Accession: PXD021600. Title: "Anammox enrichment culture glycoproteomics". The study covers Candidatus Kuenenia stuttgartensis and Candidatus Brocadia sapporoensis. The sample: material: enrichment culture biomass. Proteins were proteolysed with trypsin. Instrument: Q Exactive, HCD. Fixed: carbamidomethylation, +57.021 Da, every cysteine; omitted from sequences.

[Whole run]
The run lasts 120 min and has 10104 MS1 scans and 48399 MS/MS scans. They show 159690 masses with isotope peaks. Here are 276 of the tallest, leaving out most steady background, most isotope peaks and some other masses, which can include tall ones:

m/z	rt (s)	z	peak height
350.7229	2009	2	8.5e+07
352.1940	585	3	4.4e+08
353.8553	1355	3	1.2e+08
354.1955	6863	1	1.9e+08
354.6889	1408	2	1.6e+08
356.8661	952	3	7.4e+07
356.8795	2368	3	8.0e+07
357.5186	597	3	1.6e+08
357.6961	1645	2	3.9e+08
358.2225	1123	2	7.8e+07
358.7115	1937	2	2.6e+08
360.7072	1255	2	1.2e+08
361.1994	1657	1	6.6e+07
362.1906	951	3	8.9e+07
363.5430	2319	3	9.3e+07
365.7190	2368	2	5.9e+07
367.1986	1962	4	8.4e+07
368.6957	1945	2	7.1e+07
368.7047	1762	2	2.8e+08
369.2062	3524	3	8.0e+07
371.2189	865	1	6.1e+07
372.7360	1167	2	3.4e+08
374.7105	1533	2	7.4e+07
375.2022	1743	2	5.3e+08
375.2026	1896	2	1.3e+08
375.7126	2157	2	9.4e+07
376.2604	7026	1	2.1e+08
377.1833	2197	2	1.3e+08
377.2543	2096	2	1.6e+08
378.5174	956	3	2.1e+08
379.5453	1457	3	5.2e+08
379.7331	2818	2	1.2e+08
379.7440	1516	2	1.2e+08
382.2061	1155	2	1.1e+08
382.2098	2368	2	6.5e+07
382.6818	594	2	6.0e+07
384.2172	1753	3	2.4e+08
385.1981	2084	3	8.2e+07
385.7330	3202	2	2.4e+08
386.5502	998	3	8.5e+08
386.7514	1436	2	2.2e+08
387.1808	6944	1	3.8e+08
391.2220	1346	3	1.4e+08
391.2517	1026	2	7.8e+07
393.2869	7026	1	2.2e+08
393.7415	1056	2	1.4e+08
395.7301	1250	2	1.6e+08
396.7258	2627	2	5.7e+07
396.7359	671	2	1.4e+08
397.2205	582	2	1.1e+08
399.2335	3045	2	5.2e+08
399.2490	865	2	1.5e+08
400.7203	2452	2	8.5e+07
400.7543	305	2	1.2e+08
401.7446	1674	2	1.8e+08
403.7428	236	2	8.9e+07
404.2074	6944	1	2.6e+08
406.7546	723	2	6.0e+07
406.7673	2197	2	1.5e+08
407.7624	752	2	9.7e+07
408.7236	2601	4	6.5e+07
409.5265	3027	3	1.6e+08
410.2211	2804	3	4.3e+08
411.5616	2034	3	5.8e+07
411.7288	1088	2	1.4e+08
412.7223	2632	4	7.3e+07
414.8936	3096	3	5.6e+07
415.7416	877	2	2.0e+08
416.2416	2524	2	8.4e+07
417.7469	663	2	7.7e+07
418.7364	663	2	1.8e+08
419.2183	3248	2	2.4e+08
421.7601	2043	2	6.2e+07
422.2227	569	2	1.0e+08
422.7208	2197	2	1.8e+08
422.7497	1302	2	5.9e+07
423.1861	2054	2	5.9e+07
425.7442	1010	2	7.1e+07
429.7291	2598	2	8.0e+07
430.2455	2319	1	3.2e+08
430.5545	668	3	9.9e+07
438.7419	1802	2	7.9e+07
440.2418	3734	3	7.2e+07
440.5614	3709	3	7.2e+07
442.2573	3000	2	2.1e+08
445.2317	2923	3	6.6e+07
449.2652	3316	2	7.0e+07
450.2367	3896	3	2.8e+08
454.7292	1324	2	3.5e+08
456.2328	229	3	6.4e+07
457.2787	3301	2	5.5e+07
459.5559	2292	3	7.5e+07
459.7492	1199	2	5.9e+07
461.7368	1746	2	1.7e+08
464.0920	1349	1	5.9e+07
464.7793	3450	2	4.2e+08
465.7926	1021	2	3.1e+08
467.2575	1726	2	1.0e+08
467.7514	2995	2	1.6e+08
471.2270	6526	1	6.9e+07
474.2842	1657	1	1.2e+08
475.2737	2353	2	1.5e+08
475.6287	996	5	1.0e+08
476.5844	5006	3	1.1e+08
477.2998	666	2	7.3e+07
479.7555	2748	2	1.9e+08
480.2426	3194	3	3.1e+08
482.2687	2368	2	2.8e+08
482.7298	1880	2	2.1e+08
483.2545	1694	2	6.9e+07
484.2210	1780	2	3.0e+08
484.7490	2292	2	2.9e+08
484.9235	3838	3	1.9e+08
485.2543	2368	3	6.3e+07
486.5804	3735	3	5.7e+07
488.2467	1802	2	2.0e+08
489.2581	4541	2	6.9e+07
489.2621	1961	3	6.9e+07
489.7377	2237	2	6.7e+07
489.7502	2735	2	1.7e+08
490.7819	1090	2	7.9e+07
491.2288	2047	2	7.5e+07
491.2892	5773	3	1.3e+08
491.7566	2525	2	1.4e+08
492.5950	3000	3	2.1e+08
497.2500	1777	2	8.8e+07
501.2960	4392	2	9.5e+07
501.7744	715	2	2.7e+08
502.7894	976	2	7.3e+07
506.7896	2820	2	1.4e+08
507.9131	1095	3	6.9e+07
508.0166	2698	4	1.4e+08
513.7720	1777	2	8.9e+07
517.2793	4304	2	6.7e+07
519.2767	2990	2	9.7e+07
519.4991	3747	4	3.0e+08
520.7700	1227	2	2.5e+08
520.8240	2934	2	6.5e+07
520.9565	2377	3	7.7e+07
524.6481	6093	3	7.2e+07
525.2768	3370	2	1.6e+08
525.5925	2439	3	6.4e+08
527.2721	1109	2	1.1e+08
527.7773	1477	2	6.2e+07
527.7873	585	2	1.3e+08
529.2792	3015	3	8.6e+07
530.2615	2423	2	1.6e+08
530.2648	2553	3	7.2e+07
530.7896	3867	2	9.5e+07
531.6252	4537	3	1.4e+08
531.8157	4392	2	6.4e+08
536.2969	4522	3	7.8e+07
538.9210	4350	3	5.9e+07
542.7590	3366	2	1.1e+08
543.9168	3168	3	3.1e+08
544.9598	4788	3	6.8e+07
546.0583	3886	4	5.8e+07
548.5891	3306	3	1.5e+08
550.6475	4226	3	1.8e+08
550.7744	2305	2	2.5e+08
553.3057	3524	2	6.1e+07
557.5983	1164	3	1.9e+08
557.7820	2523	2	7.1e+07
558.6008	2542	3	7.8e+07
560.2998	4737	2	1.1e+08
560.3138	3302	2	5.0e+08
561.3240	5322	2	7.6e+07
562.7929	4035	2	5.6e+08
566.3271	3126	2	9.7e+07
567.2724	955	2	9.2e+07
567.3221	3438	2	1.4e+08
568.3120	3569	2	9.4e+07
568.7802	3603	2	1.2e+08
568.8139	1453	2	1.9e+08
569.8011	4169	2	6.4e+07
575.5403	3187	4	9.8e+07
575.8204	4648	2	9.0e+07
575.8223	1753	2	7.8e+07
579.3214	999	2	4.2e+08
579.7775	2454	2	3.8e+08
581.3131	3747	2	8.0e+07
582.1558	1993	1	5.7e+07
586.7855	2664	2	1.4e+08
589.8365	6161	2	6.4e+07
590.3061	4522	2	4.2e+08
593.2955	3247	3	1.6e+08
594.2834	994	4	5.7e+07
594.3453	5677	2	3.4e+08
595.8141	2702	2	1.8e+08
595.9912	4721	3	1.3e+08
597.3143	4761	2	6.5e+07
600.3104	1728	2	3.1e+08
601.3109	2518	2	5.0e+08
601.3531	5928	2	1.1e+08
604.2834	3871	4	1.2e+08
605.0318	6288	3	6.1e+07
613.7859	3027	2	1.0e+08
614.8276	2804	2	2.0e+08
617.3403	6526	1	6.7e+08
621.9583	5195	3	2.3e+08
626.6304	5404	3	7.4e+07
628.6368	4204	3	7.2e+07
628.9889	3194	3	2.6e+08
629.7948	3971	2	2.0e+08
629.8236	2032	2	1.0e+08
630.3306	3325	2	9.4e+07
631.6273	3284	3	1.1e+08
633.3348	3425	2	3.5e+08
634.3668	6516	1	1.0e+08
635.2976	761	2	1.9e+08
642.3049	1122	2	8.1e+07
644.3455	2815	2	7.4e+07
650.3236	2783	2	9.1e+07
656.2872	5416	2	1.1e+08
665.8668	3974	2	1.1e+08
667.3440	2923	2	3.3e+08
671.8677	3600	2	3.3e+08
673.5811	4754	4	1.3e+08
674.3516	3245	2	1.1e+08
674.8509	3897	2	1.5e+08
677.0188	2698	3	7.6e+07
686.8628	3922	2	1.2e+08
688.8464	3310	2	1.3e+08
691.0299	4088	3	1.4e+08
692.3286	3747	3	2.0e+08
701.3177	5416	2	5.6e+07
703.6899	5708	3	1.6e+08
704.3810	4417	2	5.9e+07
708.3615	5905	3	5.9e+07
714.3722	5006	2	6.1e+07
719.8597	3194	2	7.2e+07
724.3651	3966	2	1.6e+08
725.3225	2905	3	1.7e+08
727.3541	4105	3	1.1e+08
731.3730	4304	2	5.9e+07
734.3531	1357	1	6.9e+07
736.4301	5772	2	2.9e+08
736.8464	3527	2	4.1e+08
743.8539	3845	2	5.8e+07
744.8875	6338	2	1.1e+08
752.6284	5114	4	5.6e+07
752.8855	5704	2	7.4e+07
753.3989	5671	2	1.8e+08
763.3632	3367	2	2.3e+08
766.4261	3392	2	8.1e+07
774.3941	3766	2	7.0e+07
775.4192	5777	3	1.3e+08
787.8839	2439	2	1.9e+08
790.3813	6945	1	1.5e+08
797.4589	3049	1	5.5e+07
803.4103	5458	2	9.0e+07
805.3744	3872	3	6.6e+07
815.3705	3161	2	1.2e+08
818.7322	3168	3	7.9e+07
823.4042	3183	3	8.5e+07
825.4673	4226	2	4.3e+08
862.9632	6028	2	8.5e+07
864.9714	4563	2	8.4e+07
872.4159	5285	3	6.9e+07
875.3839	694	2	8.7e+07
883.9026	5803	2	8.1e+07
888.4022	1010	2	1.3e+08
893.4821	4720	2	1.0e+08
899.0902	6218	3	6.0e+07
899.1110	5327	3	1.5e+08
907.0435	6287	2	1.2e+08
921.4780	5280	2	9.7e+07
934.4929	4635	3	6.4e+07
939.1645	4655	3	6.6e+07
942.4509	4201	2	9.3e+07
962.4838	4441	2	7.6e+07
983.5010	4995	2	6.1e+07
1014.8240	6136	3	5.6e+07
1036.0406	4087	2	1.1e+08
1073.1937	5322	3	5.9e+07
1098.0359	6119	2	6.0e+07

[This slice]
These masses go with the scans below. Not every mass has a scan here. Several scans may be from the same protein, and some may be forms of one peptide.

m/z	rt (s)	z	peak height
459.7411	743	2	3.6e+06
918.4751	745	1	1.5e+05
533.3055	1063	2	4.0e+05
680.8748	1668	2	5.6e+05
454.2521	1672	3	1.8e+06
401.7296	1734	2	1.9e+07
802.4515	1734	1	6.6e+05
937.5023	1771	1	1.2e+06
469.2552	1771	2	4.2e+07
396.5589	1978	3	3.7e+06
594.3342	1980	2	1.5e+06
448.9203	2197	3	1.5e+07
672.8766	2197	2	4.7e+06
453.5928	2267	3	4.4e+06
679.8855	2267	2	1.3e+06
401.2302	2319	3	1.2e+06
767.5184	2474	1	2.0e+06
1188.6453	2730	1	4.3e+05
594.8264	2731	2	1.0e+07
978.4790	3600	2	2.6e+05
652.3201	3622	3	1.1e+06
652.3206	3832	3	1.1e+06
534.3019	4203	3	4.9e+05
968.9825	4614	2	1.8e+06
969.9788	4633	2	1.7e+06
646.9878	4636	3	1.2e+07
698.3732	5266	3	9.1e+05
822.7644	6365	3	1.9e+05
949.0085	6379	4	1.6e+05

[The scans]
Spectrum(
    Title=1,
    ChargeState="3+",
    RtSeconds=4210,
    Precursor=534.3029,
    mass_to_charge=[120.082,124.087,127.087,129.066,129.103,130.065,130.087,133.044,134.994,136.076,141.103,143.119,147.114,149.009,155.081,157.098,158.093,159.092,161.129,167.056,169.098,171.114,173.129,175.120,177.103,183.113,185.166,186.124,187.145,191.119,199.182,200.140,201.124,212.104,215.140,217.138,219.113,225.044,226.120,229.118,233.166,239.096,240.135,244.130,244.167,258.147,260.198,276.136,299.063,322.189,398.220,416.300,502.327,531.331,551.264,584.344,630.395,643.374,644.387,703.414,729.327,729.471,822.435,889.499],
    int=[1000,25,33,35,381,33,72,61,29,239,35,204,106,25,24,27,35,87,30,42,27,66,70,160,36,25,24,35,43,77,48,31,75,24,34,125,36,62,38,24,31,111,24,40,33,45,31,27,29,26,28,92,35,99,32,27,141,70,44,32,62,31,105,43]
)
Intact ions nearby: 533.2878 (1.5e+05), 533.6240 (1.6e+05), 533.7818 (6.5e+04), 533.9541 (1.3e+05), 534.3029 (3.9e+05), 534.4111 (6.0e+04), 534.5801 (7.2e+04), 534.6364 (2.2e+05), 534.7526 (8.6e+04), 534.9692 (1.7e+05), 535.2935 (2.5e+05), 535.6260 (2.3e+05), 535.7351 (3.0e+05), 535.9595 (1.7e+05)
Identified fragments:
- 175.120: y_1
- 416.300: y_3
- 531.331: y_4
- 630.395: y_5
- 729.471: y_6
- 889.499: y_7
- 171.114: b_2
- 584.344: b_6
- 158.093: y_1-NH3
- 200.140: y_3-NH3++
- 143.119: a_2
- 258.147: a_3
- 133.044: immonium C(cam)
Top hit: GIDKAVQCVVDKLR (99%)
Source protein: Chaperonin GroEL (groEL, Q1PXW0, Kuenenia stuttgartiensis)

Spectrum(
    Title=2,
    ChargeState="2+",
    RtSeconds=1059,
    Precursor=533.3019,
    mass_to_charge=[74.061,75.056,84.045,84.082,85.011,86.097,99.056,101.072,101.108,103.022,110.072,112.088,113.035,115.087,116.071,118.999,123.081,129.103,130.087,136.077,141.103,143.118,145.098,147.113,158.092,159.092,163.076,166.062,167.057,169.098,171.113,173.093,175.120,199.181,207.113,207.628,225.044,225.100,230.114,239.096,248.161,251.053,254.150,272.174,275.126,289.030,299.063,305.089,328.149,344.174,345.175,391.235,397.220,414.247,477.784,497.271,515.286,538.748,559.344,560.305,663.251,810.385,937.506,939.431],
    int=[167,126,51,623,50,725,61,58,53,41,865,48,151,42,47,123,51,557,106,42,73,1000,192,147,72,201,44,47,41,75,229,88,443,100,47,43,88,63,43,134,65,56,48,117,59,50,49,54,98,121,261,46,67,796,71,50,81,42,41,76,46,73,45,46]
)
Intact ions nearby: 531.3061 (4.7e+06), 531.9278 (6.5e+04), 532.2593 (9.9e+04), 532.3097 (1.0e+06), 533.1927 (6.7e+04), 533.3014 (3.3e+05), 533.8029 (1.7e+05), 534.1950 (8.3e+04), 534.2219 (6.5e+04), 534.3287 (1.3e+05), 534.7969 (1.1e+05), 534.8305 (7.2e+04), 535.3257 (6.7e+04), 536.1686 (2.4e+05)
Identified fragments:
- 147.113: y_1
- 248.161: y_2
- 559.344: y_5
- 937.506: y_9
- 129.103: y_1-H2O
- 130.087: y_1-NH3
- 344.174: b_7-H2O++
- 101.108: a_1
- 74.061: immonium T
- 84.082: immonium K-NH3
- 86.097: immonium L/I
Top hit: KSFGSPTITK (65%)
Source protein: Chaperonin GroEL (groEL, Q1PXW0, Kuenenia stuttgartiensis), if the peptide is right

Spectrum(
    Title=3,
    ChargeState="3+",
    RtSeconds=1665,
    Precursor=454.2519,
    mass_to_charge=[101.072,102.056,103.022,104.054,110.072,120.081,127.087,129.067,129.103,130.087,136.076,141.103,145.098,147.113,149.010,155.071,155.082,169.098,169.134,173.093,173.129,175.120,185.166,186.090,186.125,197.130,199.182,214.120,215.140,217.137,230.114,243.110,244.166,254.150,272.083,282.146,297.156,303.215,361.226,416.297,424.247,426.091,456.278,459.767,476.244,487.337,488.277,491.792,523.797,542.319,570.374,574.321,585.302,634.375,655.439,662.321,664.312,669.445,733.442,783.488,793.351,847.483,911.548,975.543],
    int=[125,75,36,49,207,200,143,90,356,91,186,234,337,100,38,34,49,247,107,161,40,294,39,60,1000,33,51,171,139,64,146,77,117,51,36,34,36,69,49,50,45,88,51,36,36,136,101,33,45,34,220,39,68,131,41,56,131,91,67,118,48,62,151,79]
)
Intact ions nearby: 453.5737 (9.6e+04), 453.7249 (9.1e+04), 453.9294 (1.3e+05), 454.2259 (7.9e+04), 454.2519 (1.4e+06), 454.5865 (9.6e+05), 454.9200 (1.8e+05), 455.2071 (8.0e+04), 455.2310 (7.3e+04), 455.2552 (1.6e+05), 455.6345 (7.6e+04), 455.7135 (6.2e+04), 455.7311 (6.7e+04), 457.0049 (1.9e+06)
Identified fragments:
- 175.120: y_1
- 303.215: y_2
- 416.297: y_3
- 487.337: y_4
- 634.375: y_5
- 733.442: y_6
- 847.483: y_7
- 424.247: y_7++
- 459.767: y_8++
- 975.543: y_9
- 488.277: y_9++
- 523.797: y_10++
- 574.321: y_11++
- 214.120: b_2
- 570.374: y_5-CH4SO
- 669.445: y_6-CH4SO
- 783.488: y_7-CH4SO
- 911.548: y_9-CH4SO
- 456.278: y_9-CH4SO++
- 491.792: y_10-CH4SO++
- 542.319: y_11-CH4SO++
- 297.156: b_3-H2O
- 585.302: b_12-NH3++
- 186.125: a_2
- 230.114: int TAG
- 243.110: int GAN
- 104.054: immonium M
Top hit: NVTAGANVM[Oxidation]ALKR (99%)
Source protein: Chaperonin GroEL (groEL, Q1PXW0, Kuenenia stuttgartiensis)

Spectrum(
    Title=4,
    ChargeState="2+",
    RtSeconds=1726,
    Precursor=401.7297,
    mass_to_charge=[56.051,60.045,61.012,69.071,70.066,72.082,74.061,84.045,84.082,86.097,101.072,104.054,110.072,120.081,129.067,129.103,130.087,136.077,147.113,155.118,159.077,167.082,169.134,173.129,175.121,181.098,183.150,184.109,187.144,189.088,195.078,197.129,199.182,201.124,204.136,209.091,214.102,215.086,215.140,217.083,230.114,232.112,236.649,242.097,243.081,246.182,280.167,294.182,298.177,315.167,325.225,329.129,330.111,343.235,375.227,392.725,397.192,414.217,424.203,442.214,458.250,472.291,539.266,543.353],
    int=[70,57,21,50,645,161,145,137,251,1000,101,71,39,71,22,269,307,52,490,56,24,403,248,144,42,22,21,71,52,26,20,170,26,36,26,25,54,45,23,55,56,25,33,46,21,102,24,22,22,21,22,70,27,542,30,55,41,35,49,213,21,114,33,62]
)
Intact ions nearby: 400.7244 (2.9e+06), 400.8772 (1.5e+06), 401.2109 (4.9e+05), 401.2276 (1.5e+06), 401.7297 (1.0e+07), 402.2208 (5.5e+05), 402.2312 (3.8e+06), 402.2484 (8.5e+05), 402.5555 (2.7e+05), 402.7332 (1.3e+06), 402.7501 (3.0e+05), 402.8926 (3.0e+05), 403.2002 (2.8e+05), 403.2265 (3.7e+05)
Identified fragments:
- 147.113: y_1
- 246.182: y_2
- 343.235: y_3
- 543.353: y_5
- 129.103: y_1-H2O
- 130.087: y_1-NH3
- 325.225: y_3-H2O
- 242.097: b_2-H2O
- 243.081: b_2-NH3
- 329.129: b_3-H2O
- 330.111: b_3-NH3
- 442.214: b_4-H2O
- 539.266: b_5-H2O
- 101.072: a_1
- 232.112: a_2
- 392.725: precursor-H2O++
- 169.134: int PV-CO
- 173.129: int SI-CO
- 197.129: int PV
- 201.124: int SI
- 280.167: int SIP-H2O
- 298.177: int SIP
- 60.045: immonium S
- 70.066: immonium P
- 72.082: immonium V
- 84.045: immonium Q-NH3
- 84.082: immonium K-NH3
- 86.097: immonium L/I
- 104.054: immonium M
Top hit: QMSIPVK (95%)
Source protein: Chaperonin GroEL (groEL, Q1PXW0, Kuenenia stuttgartiensis)

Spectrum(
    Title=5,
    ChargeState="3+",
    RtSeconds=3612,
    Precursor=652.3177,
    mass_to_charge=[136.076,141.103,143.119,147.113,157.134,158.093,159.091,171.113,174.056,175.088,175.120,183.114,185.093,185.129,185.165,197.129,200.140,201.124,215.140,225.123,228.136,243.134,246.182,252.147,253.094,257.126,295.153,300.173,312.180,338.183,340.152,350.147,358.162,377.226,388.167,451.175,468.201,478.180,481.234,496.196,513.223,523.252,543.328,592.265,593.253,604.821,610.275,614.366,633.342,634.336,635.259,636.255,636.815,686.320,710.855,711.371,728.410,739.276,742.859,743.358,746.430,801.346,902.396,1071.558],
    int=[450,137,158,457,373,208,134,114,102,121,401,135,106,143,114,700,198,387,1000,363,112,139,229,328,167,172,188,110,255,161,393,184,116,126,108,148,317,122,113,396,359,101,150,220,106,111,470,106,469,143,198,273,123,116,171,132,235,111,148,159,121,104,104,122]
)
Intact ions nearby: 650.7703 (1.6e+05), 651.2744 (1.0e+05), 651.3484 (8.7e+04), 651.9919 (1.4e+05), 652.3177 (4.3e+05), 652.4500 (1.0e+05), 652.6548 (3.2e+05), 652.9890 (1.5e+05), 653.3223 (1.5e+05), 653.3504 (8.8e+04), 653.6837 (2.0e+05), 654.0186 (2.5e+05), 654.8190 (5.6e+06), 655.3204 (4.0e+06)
Identified fragments:
- 147.113: y_1
- 246.182: y_2
- 377.226: y_3
- 633.342: y_6
- 746.430: y_7
- 636.815: y_11++
- 742.859: y_13++
- 243.134: b_2
- 358.162: b_3
- 604.821: y_11-CH4SO++
- 710.855: y_13-CH4SO++
- 225.123: b_2-H2O
- 340.152: b_3-H2O
- 215.140: a_2
- 257.126: int GAQ
- 350.147: int PDH
- 388.167: int GAQM
- 743.358: y_13++ 13C
Top hit: EIDLPDHM[Oxidation]QNIGAQMVK (99%)
Source protein: Chaperonin GroEL (groEL, Q1PXW0, Kuenenia stuttgartiensis)

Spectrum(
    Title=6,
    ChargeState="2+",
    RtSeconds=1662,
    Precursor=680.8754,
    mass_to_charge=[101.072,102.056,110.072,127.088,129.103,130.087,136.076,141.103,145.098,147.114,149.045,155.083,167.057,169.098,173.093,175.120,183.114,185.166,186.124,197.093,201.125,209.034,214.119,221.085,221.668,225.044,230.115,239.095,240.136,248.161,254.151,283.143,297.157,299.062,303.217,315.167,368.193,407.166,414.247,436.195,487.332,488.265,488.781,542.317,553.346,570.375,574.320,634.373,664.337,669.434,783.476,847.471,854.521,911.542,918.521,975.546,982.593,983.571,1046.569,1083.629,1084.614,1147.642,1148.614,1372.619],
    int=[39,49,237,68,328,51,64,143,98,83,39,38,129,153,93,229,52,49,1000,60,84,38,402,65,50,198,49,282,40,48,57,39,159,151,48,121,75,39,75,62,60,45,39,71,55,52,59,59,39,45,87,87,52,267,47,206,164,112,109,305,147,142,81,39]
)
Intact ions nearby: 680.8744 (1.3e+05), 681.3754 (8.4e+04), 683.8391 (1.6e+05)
Same neutral mass as scan 3, at another charge and at about the same time. The peaks in common include scan 3's y_1, y_2, y_4, y_5, y_7, y_9, y_9++ and y_11++.
Identified fragments:
- 175.120: y_1
- 303.217: y_2
- 487.332: y_4
- 634.373: y_5
- 847.471: y_7
- 918.521: y_8
- 975.546: y_9
- 488.265: y_9++
- 1046.569: y_10
- 1147.642: y_11
- 574.320: y_11++
- 214.119: b_2
- 315.167: b_3
- 570.375: y_5-CH4SO
- 854.521: y_8-CH4SO
- 911.542: y_9-CH4SO
- 1083.629: y_11-CH4SO
- 542.317: y_11-CH4SO++
- 197.093: b_2-NH3
- 297.157: b_3-H2O
- 368.193: b_4-H2O
- 186.124: a_2
- 230.115: int TAG
Top hit: NVTAGANVM[Oxidation]ALKR (99%)
Source protein: Chaperonin GroEL (groEL, Q1PXW0, Kuenenia stuttgartiensis)

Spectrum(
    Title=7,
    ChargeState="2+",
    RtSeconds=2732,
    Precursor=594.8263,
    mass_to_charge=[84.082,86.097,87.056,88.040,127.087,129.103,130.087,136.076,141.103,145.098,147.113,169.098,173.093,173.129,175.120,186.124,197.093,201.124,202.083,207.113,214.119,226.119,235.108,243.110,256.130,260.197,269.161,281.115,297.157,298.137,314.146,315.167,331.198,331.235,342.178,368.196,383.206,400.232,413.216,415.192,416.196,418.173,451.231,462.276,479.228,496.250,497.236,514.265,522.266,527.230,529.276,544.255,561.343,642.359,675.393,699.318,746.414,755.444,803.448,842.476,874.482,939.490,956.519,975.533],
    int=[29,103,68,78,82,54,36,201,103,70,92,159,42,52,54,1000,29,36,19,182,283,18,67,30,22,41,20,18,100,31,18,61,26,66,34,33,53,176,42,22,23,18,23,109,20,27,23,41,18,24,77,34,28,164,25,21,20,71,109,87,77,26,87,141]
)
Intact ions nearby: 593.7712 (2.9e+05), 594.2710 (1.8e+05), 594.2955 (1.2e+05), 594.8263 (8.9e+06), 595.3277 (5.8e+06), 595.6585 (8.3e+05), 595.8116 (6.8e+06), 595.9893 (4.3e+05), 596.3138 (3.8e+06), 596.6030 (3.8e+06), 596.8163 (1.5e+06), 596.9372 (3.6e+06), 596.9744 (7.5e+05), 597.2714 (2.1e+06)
Relative to scan 3, the neutral mass is about 172.10 Da lighter. Recurring here: scan 3's b_2. Moved by the same mass: scan 3's y_5 to 462.276 (y_4 here), y_6 to 561.343 (y_5 here), y_7 to 675.393 (y_6 here), y_9 to 803.448 (y_8 here).
Identified fragments:
- 147.113: y_1
- 260.197: y_2
- 331.235: y_3
- 462.276: y_4
- 561.343: y_5
- 675.393: y_6
- 803.448: y_8
- 874.482: y_9
- 975.533: y_10
- 214.119: b_2
- 315.167: b_3
- 514.265: b_6
- 129.103: y_1-H2O
- 130.087: y_1-NH3
- 197.093: b_2-NH3
- 297.157: b_3-H2O
- 368.196: b_4-H2O
- 496.250: b_6-H2O
- 497.236: b_6-NH3
- 87.056: a_1
- 186.124: a_2
- 145.098: int TA-CO
- 173.093: int TA
- 173.129: int VT-CO
- 201.124: int VT
- 243.110: int GAN
- 314.146: int AGAN
- 342.178: int GANV
- 416.196: int ANVM
- 84.082: immonium K-NH3
- 86.097: immonium L/I
Top hit: NVTAGANVMALK (99%)
Source protein: Chaperonin GroEL (groEL, Q1PXW0, Kuenenia stuttgartiensis)
Probable co-eluting peptide: AYNSLLEPQR, charge 2, m/z 595.81; its peaks: y_1 175.120, b_2 235.108, y_3 400.232, y_4 529.276, y_5 642.359, y_6 755.444, y_7 842.476, y_8 956.519

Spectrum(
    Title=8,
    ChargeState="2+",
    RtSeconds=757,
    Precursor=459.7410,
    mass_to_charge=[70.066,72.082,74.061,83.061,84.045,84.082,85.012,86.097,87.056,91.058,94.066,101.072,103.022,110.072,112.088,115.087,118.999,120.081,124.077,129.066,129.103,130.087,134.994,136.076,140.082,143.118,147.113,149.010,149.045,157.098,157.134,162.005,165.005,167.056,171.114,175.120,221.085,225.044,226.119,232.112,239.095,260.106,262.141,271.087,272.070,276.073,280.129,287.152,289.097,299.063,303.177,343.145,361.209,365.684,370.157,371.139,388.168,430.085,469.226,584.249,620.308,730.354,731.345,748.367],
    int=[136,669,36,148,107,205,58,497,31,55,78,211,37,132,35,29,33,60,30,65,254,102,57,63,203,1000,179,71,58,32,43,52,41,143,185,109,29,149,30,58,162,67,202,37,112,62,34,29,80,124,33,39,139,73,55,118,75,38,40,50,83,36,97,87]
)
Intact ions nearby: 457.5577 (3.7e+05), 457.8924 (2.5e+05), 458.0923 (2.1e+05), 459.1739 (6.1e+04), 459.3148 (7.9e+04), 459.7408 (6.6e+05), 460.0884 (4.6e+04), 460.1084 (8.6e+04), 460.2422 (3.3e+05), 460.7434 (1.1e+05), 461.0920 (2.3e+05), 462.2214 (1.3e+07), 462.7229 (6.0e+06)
Identified fragments:
- 147.113: y_1
- 262.141: y_2
- 361.209: y_3
- 620.308: y_5
- 748.367: y_6
- 171.114: b_2
- 129.103: y_1-H2O
- 130.087: y_1-NH3
- 730.354: y_6-H2O
- 731.345: y_6-NH3
- 365.684: y_6-H2O++
- 143.118: a_2
- 388.168: int VQC
- 72.082: immonium V
- 84.045: immonium Q-NH3
- 84.082: immonium K-NH3
- 101.072: immonium Q
Top hit: AVQCVVDK (98%)
Source protein: Chaperonin GroEL (groEL, Q1PXW0, Kuenenia stuttgartiensis)

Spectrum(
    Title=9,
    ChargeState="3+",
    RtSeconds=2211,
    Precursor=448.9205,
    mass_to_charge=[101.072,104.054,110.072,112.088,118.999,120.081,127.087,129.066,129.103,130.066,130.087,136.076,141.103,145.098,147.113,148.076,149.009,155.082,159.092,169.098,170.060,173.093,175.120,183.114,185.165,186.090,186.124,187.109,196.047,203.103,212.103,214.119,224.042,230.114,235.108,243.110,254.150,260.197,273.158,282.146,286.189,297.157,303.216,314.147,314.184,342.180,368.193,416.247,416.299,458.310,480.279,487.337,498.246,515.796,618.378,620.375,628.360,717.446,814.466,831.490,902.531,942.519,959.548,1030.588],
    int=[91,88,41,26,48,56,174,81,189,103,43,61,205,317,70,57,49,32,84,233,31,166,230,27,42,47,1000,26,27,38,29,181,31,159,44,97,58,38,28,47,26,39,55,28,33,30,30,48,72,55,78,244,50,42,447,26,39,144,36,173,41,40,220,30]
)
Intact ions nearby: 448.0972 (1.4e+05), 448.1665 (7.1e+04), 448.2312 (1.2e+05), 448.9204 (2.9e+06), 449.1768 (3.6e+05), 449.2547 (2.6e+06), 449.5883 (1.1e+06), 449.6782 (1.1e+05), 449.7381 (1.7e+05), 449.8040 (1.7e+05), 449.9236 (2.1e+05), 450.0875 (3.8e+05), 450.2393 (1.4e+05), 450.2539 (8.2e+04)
Compared with scan 3, the neutral mass is about 15.99 Da lighter. Shared peaks include scan 3's b_2, y_1, y_2, y_3 and y_4. Shifted by that mass, divided by the ion's charge: that scan's y_5 to 618.378, y_6 to 717.446, y_7 to 831.490, y_7++ to 416.247, y_9 to 959.548.
Identified fragments:
- 175.120: y_1
- 303.216: y_2
- 416.299: y_3
- 487.337: y_4
- 618.378: y_5
- 717.446: y_6
- 831.490: y_7
- 416.247: y_7++
- 902.531: y_8
- 959.548: y_9
- 480.279: y_9++
- 1030.588: y_10
- 515.796: y_10++
- 214.119: b_2
- 286.189: y_2-NH3
- 814.466: y_7-NH3
- 942.519: y_9-NH3
- 297.157: b_3-H2O
- 368.193: b_4-H2O
- 186.124: a_2
- 101.072: int AG-CO
- 129.066: int AG
- 145.098: int TA-CO
- 155.082: int TA-H2O
- 173.093: int TA
- 186.090: int AN
- 212.103: int TAG-H2O
- 230.114: int TAG
- 243.110: int GAN
- 314.147: int AGAN
- 342.180: int GANV
- 104.054: immonium M
- 112.088: immonium R-NH3
Top hit: NVTAGANVMALKR (99%)
Source protein: Chaperonin GroEL (groEL, Q1PXW0, Kuenenia stuttgartiensis)

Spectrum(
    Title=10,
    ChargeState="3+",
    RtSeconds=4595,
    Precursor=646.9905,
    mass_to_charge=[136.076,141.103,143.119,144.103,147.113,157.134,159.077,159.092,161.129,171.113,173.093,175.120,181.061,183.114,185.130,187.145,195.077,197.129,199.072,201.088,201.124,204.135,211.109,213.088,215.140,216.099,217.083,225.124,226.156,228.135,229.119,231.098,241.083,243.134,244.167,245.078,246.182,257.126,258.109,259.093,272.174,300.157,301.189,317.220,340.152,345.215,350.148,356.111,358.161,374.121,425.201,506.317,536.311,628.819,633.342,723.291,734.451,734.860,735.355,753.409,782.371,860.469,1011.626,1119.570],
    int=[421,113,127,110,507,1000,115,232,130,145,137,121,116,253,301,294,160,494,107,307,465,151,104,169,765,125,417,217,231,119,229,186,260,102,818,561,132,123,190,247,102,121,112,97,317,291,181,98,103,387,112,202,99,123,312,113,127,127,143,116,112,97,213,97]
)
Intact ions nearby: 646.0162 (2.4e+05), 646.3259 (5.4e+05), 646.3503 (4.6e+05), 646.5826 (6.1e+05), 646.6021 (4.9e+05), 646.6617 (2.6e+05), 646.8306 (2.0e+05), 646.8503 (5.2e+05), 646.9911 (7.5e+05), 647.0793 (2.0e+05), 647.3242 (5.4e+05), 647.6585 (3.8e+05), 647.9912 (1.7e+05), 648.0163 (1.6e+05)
Against scan 5, the neutral mass is about 15.98 Da lighter. The peaks in common include that scan's b_2, b_3, y_1, y_2 and y_6. Moved by the same mass, divided by the ion's charge: that scan's y_11++ to 628.819, y_13++ to 734.860.
Identified fragments:
- 147.113: y_1
- 246.182: y_2
- 633.342: y_6
- 860.469: y_8
- 1119.570: y_10
- 628.819: y_11++
- 734.860: y_13++
- 243.134: b_2
- 358.161: b_3
- 225.124: b_2-H2O
- 340.152: b_3-H2O
- 215.140: a_2
- 735.355: y_13++ 13C
Top hit: EIDLPDHMQNIGAQMVK (99%)
Source protein: Chaperonin GroEL (groEL, Q1PXW0, Kuenenia stuttgartiensis)

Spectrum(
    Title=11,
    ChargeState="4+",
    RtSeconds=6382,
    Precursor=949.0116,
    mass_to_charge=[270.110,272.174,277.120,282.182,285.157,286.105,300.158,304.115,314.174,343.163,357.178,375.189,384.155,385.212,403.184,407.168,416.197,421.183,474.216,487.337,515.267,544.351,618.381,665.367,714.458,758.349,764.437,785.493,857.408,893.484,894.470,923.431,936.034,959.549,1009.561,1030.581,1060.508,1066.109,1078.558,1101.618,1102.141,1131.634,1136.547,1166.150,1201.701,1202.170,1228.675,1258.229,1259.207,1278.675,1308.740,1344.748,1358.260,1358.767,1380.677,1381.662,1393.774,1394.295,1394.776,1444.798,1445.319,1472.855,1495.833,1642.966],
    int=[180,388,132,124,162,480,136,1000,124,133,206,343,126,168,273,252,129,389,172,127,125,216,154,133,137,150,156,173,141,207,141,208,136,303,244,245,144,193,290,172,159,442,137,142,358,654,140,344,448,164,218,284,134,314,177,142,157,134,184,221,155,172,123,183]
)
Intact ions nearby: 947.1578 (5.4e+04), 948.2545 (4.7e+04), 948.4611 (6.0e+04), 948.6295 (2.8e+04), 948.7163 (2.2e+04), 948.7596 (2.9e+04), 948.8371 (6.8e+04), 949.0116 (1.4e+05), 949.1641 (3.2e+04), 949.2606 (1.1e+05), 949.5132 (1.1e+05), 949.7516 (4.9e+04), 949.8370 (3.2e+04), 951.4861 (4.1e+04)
Identified fragments:
- 487.337: y_4
- 618.381: y_5
- 959.549: y_9
- 1030.581: y_10
- 1131.634: y_11
- 1344.748: y_13
- 1472.855: y_14
- 1642.966: y_16
- 936.034: y_18++
- 1009.561: y_19++
- 1066.109: y_20++
- 1101.618: y_21++
- 1166.150: y_22++
- 1258.229: y_24++
- 1358.260: y_26++
- 1393.774: y_27++
- 304.115: b_3
- 403.184: b_4
- 474.216: b_5
- 286.105: b_3-H2O
- 375.189: a_4
- 285.157: int ANV
- 300.158: int EGL
- 314.174: int LAE
- 343.163: int DVAG
- 385.212: int LAEA
- 416.197: int ANVM
- 1358.767: y_26++ 13C
Top hit: TSDVAGDGTTTATVLAEAIFVEGLKNVTAGANVMALKR selected as M+1 (99%)
Source protein: Chaperonin GroEL (groEL, Q1PXW0, Kuenenia stuttgartiensis)

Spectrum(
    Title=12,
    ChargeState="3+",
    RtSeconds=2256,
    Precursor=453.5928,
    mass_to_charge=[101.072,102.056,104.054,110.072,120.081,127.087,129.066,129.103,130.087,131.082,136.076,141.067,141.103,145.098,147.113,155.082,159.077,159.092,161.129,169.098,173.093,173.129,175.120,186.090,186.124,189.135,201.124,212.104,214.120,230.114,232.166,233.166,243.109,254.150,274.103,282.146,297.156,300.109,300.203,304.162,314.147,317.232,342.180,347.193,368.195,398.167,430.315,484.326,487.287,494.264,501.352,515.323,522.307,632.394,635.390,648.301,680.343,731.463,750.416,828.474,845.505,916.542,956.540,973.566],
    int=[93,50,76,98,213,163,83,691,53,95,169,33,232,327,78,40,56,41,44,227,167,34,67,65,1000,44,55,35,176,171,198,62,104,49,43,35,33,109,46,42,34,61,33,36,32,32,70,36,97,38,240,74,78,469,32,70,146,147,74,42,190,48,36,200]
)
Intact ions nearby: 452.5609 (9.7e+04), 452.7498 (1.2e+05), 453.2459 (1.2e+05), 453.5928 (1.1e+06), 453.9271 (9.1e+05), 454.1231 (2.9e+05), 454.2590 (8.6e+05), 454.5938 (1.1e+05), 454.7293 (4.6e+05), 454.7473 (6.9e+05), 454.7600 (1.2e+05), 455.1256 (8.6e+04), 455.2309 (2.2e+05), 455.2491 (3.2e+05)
Relative to scan 9, the neutral mass is about 14.02 Da heavier. Recurring here: scan 9's b_2 and y_1. Moved by the same mass: scan 9's y_2 to 317.232, y_3 to 430.315, y_4 to 501.352, y_5 to 632.394, y_6 to 731.463.
Identified fragments:
- 175.120: y_1
- 317.232: y_2
- 430.315: y_3
- 501.352: y_4
- 632.394: y_5
- 731.463: y_6
- 845.505: y_7
- 916.542: y_8
- 973.566: y_9
- 487.287: y_9++
- 214.120: b_2
- 300.203: y_2-NH3
- 484.326: y_4-NH3
- 828.474: y_7-NH3
- 956.540: y_9-NH3
- 297.156: b_3-H2O
- 368.195: b_4-H2O
- 186.124: a_2
- 212.104: int TAG-H2O
- 230.114: int TAG
- 243.109: int GAN
- 314.147: int AGAN
- 342.180: int GANV
- 104.054: immonium M
Top hit: NVTAGANVMALK[Methyl]R (55%) or NVTAGANVMALKR[Methyl] (35%)
Same sequence; the site is what is uncertain.
Source protein: Chaperonin GroEL (groEL, Q1PXW0, Kuenenia stuttgartiensis)

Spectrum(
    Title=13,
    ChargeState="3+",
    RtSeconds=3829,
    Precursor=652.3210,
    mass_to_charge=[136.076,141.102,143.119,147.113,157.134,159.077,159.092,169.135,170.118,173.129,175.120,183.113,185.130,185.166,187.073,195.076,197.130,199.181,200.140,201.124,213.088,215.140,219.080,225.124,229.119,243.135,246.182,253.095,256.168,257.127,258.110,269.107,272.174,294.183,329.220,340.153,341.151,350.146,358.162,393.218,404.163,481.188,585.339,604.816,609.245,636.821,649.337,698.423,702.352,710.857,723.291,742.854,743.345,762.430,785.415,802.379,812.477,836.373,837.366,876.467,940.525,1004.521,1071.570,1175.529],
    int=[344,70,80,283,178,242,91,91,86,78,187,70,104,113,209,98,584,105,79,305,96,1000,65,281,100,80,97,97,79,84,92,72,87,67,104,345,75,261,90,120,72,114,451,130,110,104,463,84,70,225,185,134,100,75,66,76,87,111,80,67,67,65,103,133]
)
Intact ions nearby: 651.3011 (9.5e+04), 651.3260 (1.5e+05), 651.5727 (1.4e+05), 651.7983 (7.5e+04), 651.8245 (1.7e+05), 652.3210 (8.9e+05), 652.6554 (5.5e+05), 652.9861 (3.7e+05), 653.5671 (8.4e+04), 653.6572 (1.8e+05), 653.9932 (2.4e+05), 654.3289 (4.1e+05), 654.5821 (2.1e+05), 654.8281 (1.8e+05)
The same precursor as scan 5, but 4 min later. A modification may sit on another residue here, which would move the fragments between the two sites. Shared peaks include scan 5's b_2, b_3, y_1, y_2, y_11++ and y_13++.
Identified fragments:
- 147.113: y_1
- 246.182: y_2
- 393.218: y_3
- 649.337: y_6
- 762.430: y_7
- 876.467: y_8
- 1004.521: y_9
- 636.821: y_11++
- 742.854: y_13++
- 243.135: b_2
- 358.162: b_3
- 329.220: y_3-CH4SO
- 585.339: y_6-CH4SO
- 698.423: y_7-CH4SO
- 940.525: y_9-CH4SO
- 1071.570: y_10-CH4SO
- 604.816: y_11-CH4SO++
- 710.857: y_13-CH4SO++
- 225.124: b_2-H2O
- 340.153: b_3-H2O
- 802.379: b_7-H2O
- 1175.529: b_10-H2O
- 215.140: a_2
- 257.127: int GAQ
- 350.146: int PDH
- 404.163: int GAQM[Oxidation]
- 481.188: int PDHM
- 609.245: int PDHMQ
- 723.291: int PDHMQN
Top hit: EIDLPDHMQNIGAQM[Oxidation]VK (99%)
Source protein: Chaperonin GroEL (groEL, Q1PXW0, Kuenenia stuttgartiensis)

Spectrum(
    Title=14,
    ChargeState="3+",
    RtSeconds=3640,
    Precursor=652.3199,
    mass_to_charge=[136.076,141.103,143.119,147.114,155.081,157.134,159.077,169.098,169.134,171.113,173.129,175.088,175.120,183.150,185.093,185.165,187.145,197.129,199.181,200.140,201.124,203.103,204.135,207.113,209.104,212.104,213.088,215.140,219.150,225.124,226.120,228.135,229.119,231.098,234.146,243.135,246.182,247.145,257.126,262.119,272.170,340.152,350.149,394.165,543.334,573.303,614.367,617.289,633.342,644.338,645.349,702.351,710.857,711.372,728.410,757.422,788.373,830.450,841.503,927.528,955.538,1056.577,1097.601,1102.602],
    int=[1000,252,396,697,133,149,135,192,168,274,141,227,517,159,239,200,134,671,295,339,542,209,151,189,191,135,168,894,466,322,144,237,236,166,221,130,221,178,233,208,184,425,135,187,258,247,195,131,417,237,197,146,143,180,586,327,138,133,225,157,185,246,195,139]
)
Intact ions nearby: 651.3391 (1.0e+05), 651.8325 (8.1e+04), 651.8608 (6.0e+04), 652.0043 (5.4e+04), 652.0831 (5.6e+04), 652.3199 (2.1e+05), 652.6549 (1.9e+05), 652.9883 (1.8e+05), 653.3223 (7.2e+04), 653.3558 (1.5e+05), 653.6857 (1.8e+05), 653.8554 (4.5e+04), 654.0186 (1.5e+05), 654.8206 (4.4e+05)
The same precursor as scan 13, but 3 min earlier. A modification may sit on another residue here, which would move the fragments between the two sites. Recurring here: that scan's b_2, y_1 and y_2.
Identified fragments:
- 147.114: y_1
- 246.182: y_2
- 633.342: y_6
- 243.135: b_2
- 225.124: b_2-H2O
- 340.152: b_3-H2O
- 215.140: a_2
Top hit: EIDLPDHM[Oxidation]QNIGAQMVK (90%)
Source protein: Chaperonin GroEL (groEL, Q1PXW0, Kuenenia stuttgartiensis)

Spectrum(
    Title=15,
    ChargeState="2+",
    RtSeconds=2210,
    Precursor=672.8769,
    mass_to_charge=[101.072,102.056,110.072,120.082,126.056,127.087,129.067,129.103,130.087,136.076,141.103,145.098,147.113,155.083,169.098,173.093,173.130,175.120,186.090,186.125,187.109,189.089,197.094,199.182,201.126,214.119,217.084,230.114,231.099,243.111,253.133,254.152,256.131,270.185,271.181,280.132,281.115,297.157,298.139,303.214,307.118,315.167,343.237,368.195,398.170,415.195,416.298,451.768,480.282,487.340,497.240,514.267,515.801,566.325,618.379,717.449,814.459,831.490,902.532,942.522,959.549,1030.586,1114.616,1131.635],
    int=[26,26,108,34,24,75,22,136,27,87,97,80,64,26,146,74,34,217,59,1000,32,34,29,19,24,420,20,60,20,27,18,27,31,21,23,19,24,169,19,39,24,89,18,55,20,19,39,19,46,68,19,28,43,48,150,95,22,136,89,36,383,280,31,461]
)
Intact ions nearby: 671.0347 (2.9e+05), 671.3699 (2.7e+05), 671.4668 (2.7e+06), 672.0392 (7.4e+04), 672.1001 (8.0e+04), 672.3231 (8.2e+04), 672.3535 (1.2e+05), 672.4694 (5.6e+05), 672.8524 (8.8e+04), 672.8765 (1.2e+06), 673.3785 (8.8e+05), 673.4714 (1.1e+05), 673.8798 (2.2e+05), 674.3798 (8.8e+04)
Same neutral mass as scan 9, in a different charge state and at about the same time. The peaks in common include that scan's y_5, y_6, y_7, y_8, y_9, y_9++, y_10 and y_10++.
Identified fragments:
- 175.120: y_1
- 303.214: y_2
- 416.298: y_3
- 487.340: y_4
- 618.379: y_5
- 717.449: y_6
- 831.490: y_7
- 902.532: y_8
- 451.768: y_8++
- 959.549: y_9
- 480.282: y_9++
- 1030.586: y_10
- 515.801: y_10++
- 1131.635: y_11
- 566.325: y_11++
- 214.119: b_2
- 315.167: b_3
- 514.267: b_6
- 814.459: y_7-NH3
- 942.522: y_9-NH3
- 1114.616: y_11-NH3
- 197.094: b_2-NH3
- 297.157: b_3-H2O
- 298.139: b_3-NH3
- 368.195: b_4-H2O
- 497.240: b_6-NH3
- 186.125: a_2
- 101.072: int AG-CO
- 129.067: int AG
- 145.098: int TA-CO
- 155.083: int TA-H2O
- 173.093: int TA
- 173.130: int VT-CO
- 186.090: int AN
- 201.126: int VT
- 230.114: int TAG
- 243.111: int GAN
Top hit: NVTAGANVMALKR (99%)
Source protein: Chaperonin GroEL (groEL, Q1PXW0, Kuenenia stuttgartiensis)

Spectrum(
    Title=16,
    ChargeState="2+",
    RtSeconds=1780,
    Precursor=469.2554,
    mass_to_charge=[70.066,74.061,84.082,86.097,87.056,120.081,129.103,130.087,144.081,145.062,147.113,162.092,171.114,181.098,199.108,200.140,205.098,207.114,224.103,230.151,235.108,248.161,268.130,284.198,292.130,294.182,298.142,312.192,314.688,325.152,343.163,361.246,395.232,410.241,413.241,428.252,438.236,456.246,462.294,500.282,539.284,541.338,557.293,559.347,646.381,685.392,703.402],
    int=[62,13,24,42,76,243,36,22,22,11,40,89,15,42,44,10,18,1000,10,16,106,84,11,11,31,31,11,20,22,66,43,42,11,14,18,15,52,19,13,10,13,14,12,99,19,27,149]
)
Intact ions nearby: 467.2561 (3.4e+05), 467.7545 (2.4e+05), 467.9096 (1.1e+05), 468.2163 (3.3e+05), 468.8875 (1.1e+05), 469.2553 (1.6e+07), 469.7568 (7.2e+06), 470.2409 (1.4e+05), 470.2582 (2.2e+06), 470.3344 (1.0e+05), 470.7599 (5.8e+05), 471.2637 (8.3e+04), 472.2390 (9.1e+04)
Identified fragments:
- 147.113: y_1
- 248.161: y_2
- 361.246: y_3
- 462.294: y_4
- 559.347: y_5
- 646.381: y_6
- 703.402: y_7
- 235.108: b_2
- 292.130: b_3
- 129.103: y_1-H2O
- 130.087: y_1-NH3
- 230.151: y_2-H2O
- 541.338: y_5-H2O
- 314.688: y_6-H2O++
- 685.392: y_7-H2O
- 207.114: a_2
- 145.062: int GS
- 171.114: int PT-CO
- 181.098: int PT-H2O
- 199.108: int PT
- 205.098: int FG
- 294.182: int PTI-H2O
- 312.192: int PTI
- 343.163: int GSPT
- 413.241: int PTIT
- 70.066: immonium P
- 74.061: immonium T
- 84.082: immonium K-NH3
- 86.097: immonium L/I
- 120.081: immonium F
Top hit: SFGSPTITK (99%)
Source protein: Chaperonin GroEL (groEL, Q1PXW0, Kuenenia stuttgartiensis)

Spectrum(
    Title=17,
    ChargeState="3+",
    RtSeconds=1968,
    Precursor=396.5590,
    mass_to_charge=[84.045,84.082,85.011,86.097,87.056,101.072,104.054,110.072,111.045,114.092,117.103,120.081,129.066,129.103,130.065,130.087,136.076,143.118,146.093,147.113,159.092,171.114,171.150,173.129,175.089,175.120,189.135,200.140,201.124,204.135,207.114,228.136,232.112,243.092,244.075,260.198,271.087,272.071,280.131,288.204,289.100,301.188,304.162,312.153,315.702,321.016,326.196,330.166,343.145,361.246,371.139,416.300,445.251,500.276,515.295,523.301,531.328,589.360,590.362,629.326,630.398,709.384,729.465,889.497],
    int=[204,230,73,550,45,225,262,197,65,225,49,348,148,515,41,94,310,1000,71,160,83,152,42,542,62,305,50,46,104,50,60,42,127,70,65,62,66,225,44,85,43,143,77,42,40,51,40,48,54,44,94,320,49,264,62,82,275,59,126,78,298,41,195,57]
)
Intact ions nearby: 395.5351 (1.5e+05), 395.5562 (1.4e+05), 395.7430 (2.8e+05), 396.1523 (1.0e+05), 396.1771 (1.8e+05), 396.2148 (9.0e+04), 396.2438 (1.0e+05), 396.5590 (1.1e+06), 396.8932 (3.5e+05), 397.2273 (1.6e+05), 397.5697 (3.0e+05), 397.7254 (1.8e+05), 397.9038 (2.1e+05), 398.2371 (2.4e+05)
Relative to scan 8, the neutral mass is about 269.19 Da heavier. The peaks in common include scan 8's b_2. Moved by the same mass: scan 8's y_1 to 416.300 (y_3 here), y_2 to 531.328 (y_4 here), y_3 to 630.398 (y_5 here), y_5 to 889.497 (y_7 here).
Identified fragments:
- 175.120: y_1
- 288.204: y_2
- 416.300: y_3
- 531.328: y_4
- 630.398: y_5
- 315.702: y_5++
- 729.465: y_6
- 889.497: y_7
- 445.251: y_7++
- 171.114: b_2
- 200.140: y_3-NH3++
- 500.276: y_8-H2O++
- 143.118: a_2
- 84.045: immonium Q-NH3
- 84.082: immonium K-NH3
- 86.097: immonium L/I
- 101.072: immonium Q
Top hit: AVQCVVDKLR (99%)
Source protein: Chaperonin GroEL (groEL, Q1PXW0, Kuenenia stuttgartiensis)

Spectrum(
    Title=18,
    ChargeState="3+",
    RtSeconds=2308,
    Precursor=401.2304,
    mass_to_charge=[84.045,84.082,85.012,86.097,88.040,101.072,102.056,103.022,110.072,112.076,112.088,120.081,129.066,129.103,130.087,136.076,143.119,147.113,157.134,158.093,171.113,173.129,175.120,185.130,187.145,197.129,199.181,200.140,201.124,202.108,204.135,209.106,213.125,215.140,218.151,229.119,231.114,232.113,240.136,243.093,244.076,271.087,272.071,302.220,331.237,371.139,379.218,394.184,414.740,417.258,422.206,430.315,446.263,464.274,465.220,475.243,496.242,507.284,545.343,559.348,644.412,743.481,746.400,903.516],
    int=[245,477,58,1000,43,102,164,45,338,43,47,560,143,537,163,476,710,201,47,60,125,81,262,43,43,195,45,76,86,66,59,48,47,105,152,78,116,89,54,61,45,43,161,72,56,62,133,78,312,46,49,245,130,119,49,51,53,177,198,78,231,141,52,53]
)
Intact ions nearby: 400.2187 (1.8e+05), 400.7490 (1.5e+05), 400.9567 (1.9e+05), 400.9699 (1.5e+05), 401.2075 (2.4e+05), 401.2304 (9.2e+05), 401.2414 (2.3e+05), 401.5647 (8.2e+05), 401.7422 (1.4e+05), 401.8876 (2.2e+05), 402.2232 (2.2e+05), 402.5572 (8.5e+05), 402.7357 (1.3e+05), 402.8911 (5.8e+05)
Compared with scan 17, the neutral mass is about 14.01 Da heavier. Recurring here: scan 17's b_2 and y_1. Moved by the same mass: scan 17's y_3 to 430.315, y_4 to 545.343, y_5 to 644.412, y_6 to 743.481, y_7 to 903.516.
Identified fragments:
- 175.120: y_1
- 430.315: y_3
- 545.343: y_4
- 644.412: y_5
- 743.481: y_6
- 903.516: y_7
- 171.113: b_2
- 158.093: y_1-NH3
- 507.284: y_8-H2O++
- 143.119: a_2
- 84.045: immonium Q-NH3
- 86.097: immonium L/I
- 88.040: immonium D
- 101.072: immonium Q
- 112.088: immonium R-NH3
Top hit: AVQCVVDK[Methyl]LR (60%)
Source protein: Chaperonin GroEL (groEL, Q1PXW0, Kuenenia stuttgartiensis), if the peptide is right

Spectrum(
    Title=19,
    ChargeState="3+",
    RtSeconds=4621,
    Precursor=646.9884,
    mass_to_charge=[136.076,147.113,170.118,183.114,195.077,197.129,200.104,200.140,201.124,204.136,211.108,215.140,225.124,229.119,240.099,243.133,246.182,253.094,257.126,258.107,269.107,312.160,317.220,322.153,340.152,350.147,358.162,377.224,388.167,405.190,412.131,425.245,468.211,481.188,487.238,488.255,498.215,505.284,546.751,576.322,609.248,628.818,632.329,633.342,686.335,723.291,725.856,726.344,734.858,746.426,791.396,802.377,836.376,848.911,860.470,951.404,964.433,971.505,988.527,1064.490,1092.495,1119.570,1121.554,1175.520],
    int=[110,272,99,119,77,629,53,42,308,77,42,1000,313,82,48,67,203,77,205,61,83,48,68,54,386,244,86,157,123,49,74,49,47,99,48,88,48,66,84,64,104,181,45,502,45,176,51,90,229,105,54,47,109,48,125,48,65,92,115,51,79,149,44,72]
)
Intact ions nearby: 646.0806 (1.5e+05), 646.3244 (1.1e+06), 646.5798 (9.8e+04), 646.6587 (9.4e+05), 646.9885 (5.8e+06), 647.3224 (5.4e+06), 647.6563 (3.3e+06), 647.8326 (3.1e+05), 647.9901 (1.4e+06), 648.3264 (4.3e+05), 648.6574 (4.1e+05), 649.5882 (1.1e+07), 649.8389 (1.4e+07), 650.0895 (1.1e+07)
The same precursor as scan 10 and at about the same time. Recurring here: scan 10's b_3, y_1, y_2, y_6, y_8, y_10, y_11++ and y_13++.
Identified fragments:
- 147.113: y_1
- 246.182: y_2
- 377.224: y_3
- 505.284: y_4
- 576.322: y_5
- 633.342: y_6
- 746.426: y_7
- 860.470: y_8
- 988.527: y_9
- 1119.570: y_10
- 628.818: y_11++
- 686.335: y_12++
- 734.858: y_13++
- 791.396: y_14++
- 848.911: y_15++
- 243.133: b_2
- 358.162: b_3
- 488.255: y_4-NH3
- 971.505: y_9-NH3
- 725.856: y_13-H2O++
- 726.344: y_13-NH3++
- 225.124: b_2-H2O
- 340.152: b_3-H2O
- 802.377: b_7-H2O
- 1175.520: b_10-H2O
- 215.140: a_2
- 200.104: int AQ
- 201.124: int ID-CO
- 229.119: int ID
- 253.094: int DH
- 257.126: int GAQ
- 269.107: int HM
- 350.147: int PDH
- 388.167: int GAQM
- 481.188: int PDHM
- 487.238: int MQNI
- 609.248: int PDHMQ
- 723.291: int PDHMQN
Top hit: EIDLPDHMQNIGAQMVK (99%)
Source protein: Chaperonin GroEL (groEL, Q1PXW0, Kuenenia stuttgartiensis)

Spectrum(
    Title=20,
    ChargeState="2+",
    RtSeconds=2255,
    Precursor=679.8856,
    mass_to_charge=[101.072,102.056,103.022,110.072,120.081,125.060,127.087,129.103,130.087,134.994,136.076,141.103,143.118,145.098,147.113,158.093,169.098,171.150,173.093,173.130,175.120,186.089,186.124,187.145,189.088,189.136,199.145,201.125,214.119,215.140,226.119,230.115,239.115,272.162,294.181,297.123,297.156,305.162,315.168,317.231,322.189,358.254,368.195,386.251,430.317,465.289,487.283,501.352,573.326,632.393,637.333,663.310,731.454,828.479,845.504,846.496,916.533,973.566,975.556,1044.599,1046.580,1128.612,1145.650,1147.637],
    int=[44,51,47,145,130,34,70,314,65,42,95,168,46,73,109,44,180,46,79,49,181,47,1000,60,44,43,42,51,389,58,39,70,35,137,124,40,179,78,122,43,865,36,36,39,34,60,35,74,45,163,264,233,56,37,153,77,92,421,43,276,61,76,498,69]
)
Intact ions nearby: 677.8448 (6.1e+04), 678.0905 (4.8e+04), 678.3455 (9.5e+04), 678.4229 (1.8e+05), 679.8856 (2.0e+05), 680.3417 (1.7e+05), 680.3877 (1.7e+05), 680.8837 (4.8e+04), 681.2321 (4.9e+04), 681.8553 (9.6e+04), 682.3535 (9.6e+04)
Against scan 9, the neutral mass is about 14.02 Da heavier. The peaks in common include scan 9's b_2 and y_1. Shifted by that mass: that scan's y_2 to 317.231, y_3 to 430.317, y_4 to 501.352, y_5 to 632.393, y_6 to 731.454.
Identified fragments:
- 175.120: y_1
- 317.231: y_2
- 430.317: y_3
- 501.352: y_4
- 632.393: y_5
- 731.454: y_6
- 845.504: y_7
- 916.533: y_8
- 973.566: y_9
- 487.283: y_9++
- 1044.599: y_10
- 1145.650: y_11
- 573.326: y_11++
- 214.119: b_2
- 315.168: b_3
- 158.093: y_1-NH3
- 828.479: y_7-NH3
- 1128.612: y_11-NH3
- 297.156: b_3-H2O
- 368.195: b_4-H2O
- 186.124: a_2
- 145.098: int TA-CO
- 173.093: int TA
- 173.130: int VT-CO
- 186.089: int AN
- 201.125: int VT
- 230.115: int TAG
- 272.162: int VTA
Top hit: NVTAGANVMALK[Methyl]R (85%)
Source protein: Chaperonin GroEL (groEL, Q1PXW0, Kuenenia stuttgartiensis)

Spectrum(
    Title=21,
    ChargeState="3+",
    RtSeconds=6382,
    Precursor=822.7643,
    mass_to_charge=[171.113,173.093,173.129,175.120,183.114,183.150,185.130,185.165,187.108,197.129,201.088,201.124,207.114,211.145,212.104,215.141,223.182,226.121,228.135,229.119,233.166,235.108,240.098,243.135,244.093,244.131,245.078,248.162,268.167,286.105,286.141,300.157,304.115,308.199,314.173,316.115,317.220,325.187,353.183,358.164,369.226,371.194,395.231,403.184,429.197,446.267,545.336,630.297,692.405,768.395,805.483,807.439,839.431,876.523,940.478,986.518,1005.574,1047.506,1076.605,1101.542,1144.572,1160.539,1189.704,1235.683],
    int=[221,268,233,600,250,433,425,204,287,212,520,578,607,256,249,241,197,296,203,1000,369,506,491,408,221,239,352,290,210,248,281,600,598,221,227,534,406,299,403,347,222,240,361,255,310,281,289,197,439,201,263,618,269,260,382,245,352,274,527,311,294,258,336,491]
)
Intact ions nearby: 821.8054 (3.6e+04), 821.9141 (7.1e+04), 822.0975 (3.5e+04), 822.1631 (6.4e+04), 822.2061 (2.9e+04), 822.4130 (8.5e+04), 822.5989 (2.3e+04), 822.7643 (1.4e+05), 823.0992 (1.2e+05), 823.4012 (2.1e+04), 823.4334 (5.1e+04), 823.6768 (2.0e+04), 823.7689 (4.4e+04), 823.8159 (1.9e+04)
Identified fragments:
- 317.220: y_3
- 446.267: y_4
- 545.336: y_5
- 692.405: y_6
- 805.483: y_7
- 876.523: y_8
- 1005.574: y_9
- 1076.605: y_10
- 1189.704: y_11
- 304.115: b_3
- 403.184: b_4
- 286.105: b_3-H2O
Top hit: TSDVAGDGTTTATVLAEAIFVEGLK (90%)
Source protein: Chaperonin GroEL (groEL, Q1PXW0, Kuenenia stuttgartiensis)

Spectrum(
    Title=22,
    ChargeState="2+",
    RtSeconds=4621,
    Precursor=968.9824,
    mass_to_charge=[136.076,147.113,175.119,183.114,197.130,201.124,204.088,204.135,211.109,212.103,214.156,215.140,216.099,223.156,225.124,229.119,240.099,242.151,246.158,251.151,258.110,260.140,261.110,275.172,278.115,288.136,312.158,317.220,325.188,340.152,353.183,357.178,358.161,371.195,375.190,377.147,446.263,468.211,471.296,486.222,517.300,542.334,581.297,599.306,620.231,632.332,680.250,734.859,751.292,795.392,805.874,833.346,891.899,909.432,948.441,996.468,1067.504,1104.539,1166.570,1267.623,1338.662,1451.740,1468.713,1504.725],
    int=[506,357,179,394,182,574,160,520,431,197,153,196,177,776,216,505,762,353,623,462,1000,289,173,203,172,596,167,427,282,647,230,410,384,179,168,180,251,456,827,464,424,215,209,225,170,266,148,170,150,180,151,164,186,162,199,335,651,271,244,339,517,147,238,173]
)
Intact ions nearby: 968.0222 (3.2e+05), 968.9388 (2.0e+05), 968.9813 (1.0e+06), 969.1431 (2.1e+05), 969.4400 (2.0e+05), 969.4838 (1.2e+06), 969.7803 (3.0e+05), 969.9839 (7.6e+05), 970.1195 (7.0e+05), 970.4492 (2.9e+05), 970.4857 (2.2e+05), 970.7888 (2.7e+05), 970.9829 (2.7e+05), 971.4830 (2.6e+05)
Identified fragments:
- 147.113: y_1
- 204.135: y_2
- 317.220: y_3
- 446.263: y_4
- 517.300: y_5
- 632.332: y_6
- 795.392: y_7
- 909.432: y_8
- 996.468: y_9
- 1067.504: y_10
- 1166.570: y_11
- 1267.623: y_12
- 1338.662: y_13
- 1451.740: y_14
- 229.119: b_2
- 358.161: b_3
- 486.222: b_4
- 599.306: b_5
- 211.109: b_2-H2O
- 340.152: b_3-H2O
- 468.211: b_4-H2O
- 581.297: b_5-H2O
- 201.124: a_2
- 214.156: int QI-CO
- 240.099: int EQ-H2O
- 242.151: int QI
- 258.110: int EQ
- 278.115: int NY
- 353.183: int EQI-H2O
- 357.178: int VEQ
- 371.195: int EQI
- 136.076: immonium Y
Top hit: EVEQIATVASNYDAEIGK (99%)
Source protein: Chaperonin GroEL (groEL, Q1PXW0, Kuenenia stuttgartiensis)

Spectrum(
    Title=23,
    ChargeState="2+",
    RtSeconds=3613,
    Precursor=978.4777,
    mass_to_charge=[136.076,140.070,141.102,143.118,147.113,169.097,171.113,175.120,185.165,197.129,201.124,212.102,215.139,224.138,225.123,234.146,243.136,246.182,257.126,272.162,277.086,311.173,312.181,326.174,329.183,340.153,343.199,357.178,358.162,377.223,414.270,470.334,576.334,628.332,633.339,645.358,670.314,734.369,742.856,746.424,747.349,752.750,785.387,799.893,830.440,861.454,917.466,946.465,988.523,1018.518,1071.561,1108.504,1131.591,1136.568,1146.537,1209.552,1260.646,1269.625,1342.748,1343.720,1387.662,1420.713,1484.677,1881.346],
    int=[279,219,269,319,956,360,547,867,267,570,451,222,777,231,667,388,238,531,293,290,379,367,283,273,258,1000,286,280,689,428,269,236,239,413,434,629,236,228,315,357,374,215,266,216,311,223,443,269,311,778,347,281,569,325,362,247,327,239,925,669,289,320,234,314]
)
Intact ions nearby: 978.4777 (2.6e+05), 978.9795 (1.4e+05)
Identified fragments:
- 147.113: y_1
- 246.182: y_2
- 377.223: y_3
- 633.339: y_6
- 746.424: y_7
- 988.523: y_9
- 1387.662: y_12
- 742.856: y_13++
- 243.136: b_2
- 358.162: b_3
- 1071.561: y_10-CH4SO
- 1420.713: y_13-CH4SO
- 225.123: b_2-H2O
- 340.153: b_3-H2O
- 215.139: a_2
- 257.126: int GAQ
- 326.174: int DLP
Top hit: EIDLPDHM[Oxidation]QNIGAQMVK selected as M+1 (98%)
Source protein: Chaperonin GroEL (groEL, Q1PXW0, Kuenenia stuttgartiensis)

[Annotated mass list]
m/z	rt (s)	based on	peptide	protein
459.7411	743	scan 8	AVQCVVDK	groEL
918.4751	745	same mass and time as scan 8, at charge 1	AVQCVVDK	groEL
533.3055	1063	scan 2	KSFGSPTITK (uncertain)	groEL, if the peptide is right
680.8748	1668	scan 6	NVTAGANVM[Oxidation]ALKR	groEL
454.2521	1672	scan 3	NVTAGANVM[Oxidation]ALKR	groEL
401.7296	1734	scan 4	QMSIPVK	groEL
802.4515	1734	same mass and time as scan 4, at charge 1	QMSIPVK	groEL
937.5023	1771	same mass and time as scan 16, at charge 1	SFGSPTITK	groEL
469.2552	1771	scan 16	SFGSPTITK	groEL
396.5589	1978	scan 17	AVQCVVDKLR	groEL
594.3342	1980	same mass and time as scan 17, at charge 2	AVQCVVDKLR	groEL
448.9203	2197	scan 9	NVTAGANVMALKR	groEL
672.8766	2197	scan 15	NVTAGANVMALKR	groEL
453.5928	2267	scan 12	NVTAGANVMALK[Methyl]R (site uncertain)	groEL
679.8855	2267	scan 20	NVTAGANVMALK[Methyl]R	groEL
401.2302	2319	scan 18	AVQCVVDK[Methyl]LR (uncertain)	groEL, if the peptide is right
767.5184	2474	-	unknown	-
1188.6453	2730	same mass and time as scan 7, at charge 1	NVTAGANVMALK	groEL
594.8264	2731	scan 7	NVTAGANVMALK	groEL
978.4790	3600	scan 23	EIDLPDHM[Oxidation]QNIGAQMVK selected as M+1	groEL
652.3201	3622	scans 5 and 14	EIDLPDHM[Oxidation]QNIGAQMVK	groEL
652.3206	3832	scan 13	EIDLPDHMQNIGAQM[Oxidation]VK	groEL
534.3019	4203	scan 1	GIDKAVQCVVDKLR	groEL
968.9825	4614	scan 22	EVEQIATVASNYDAEIGK	groEL
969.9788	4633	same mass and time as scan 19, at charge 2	EIDLPDHMQNIGAQMVK	groEL
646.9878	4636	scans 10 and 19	EIDLPDHMQNIGAQMVK	groEL
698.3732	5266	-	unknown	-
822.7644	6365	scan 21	TSDVAGDGTTTATVLAEAIFVEGLK	groEL
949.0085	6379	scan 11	TSDVAGDGTTTATVLAEAIFVEGLKNVTAGANVMALKR selected as M+1	groEL

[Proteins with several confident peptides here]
- Scans 1, 3, 4, 5, 6, 7, 8, 9, 10, 11, 12, 13, 14, 15, 16, 17, 19, 20, 21, 22 and 23: 11 peptides of Chaperonin GroEL (groEL, Q1PXW0, Kuenenia stuttgartiensis). These scans cover residues 85-93, 101-117, 123-181 and 185-202 of its 587 residues. Scans 2 and 18 may belong here too.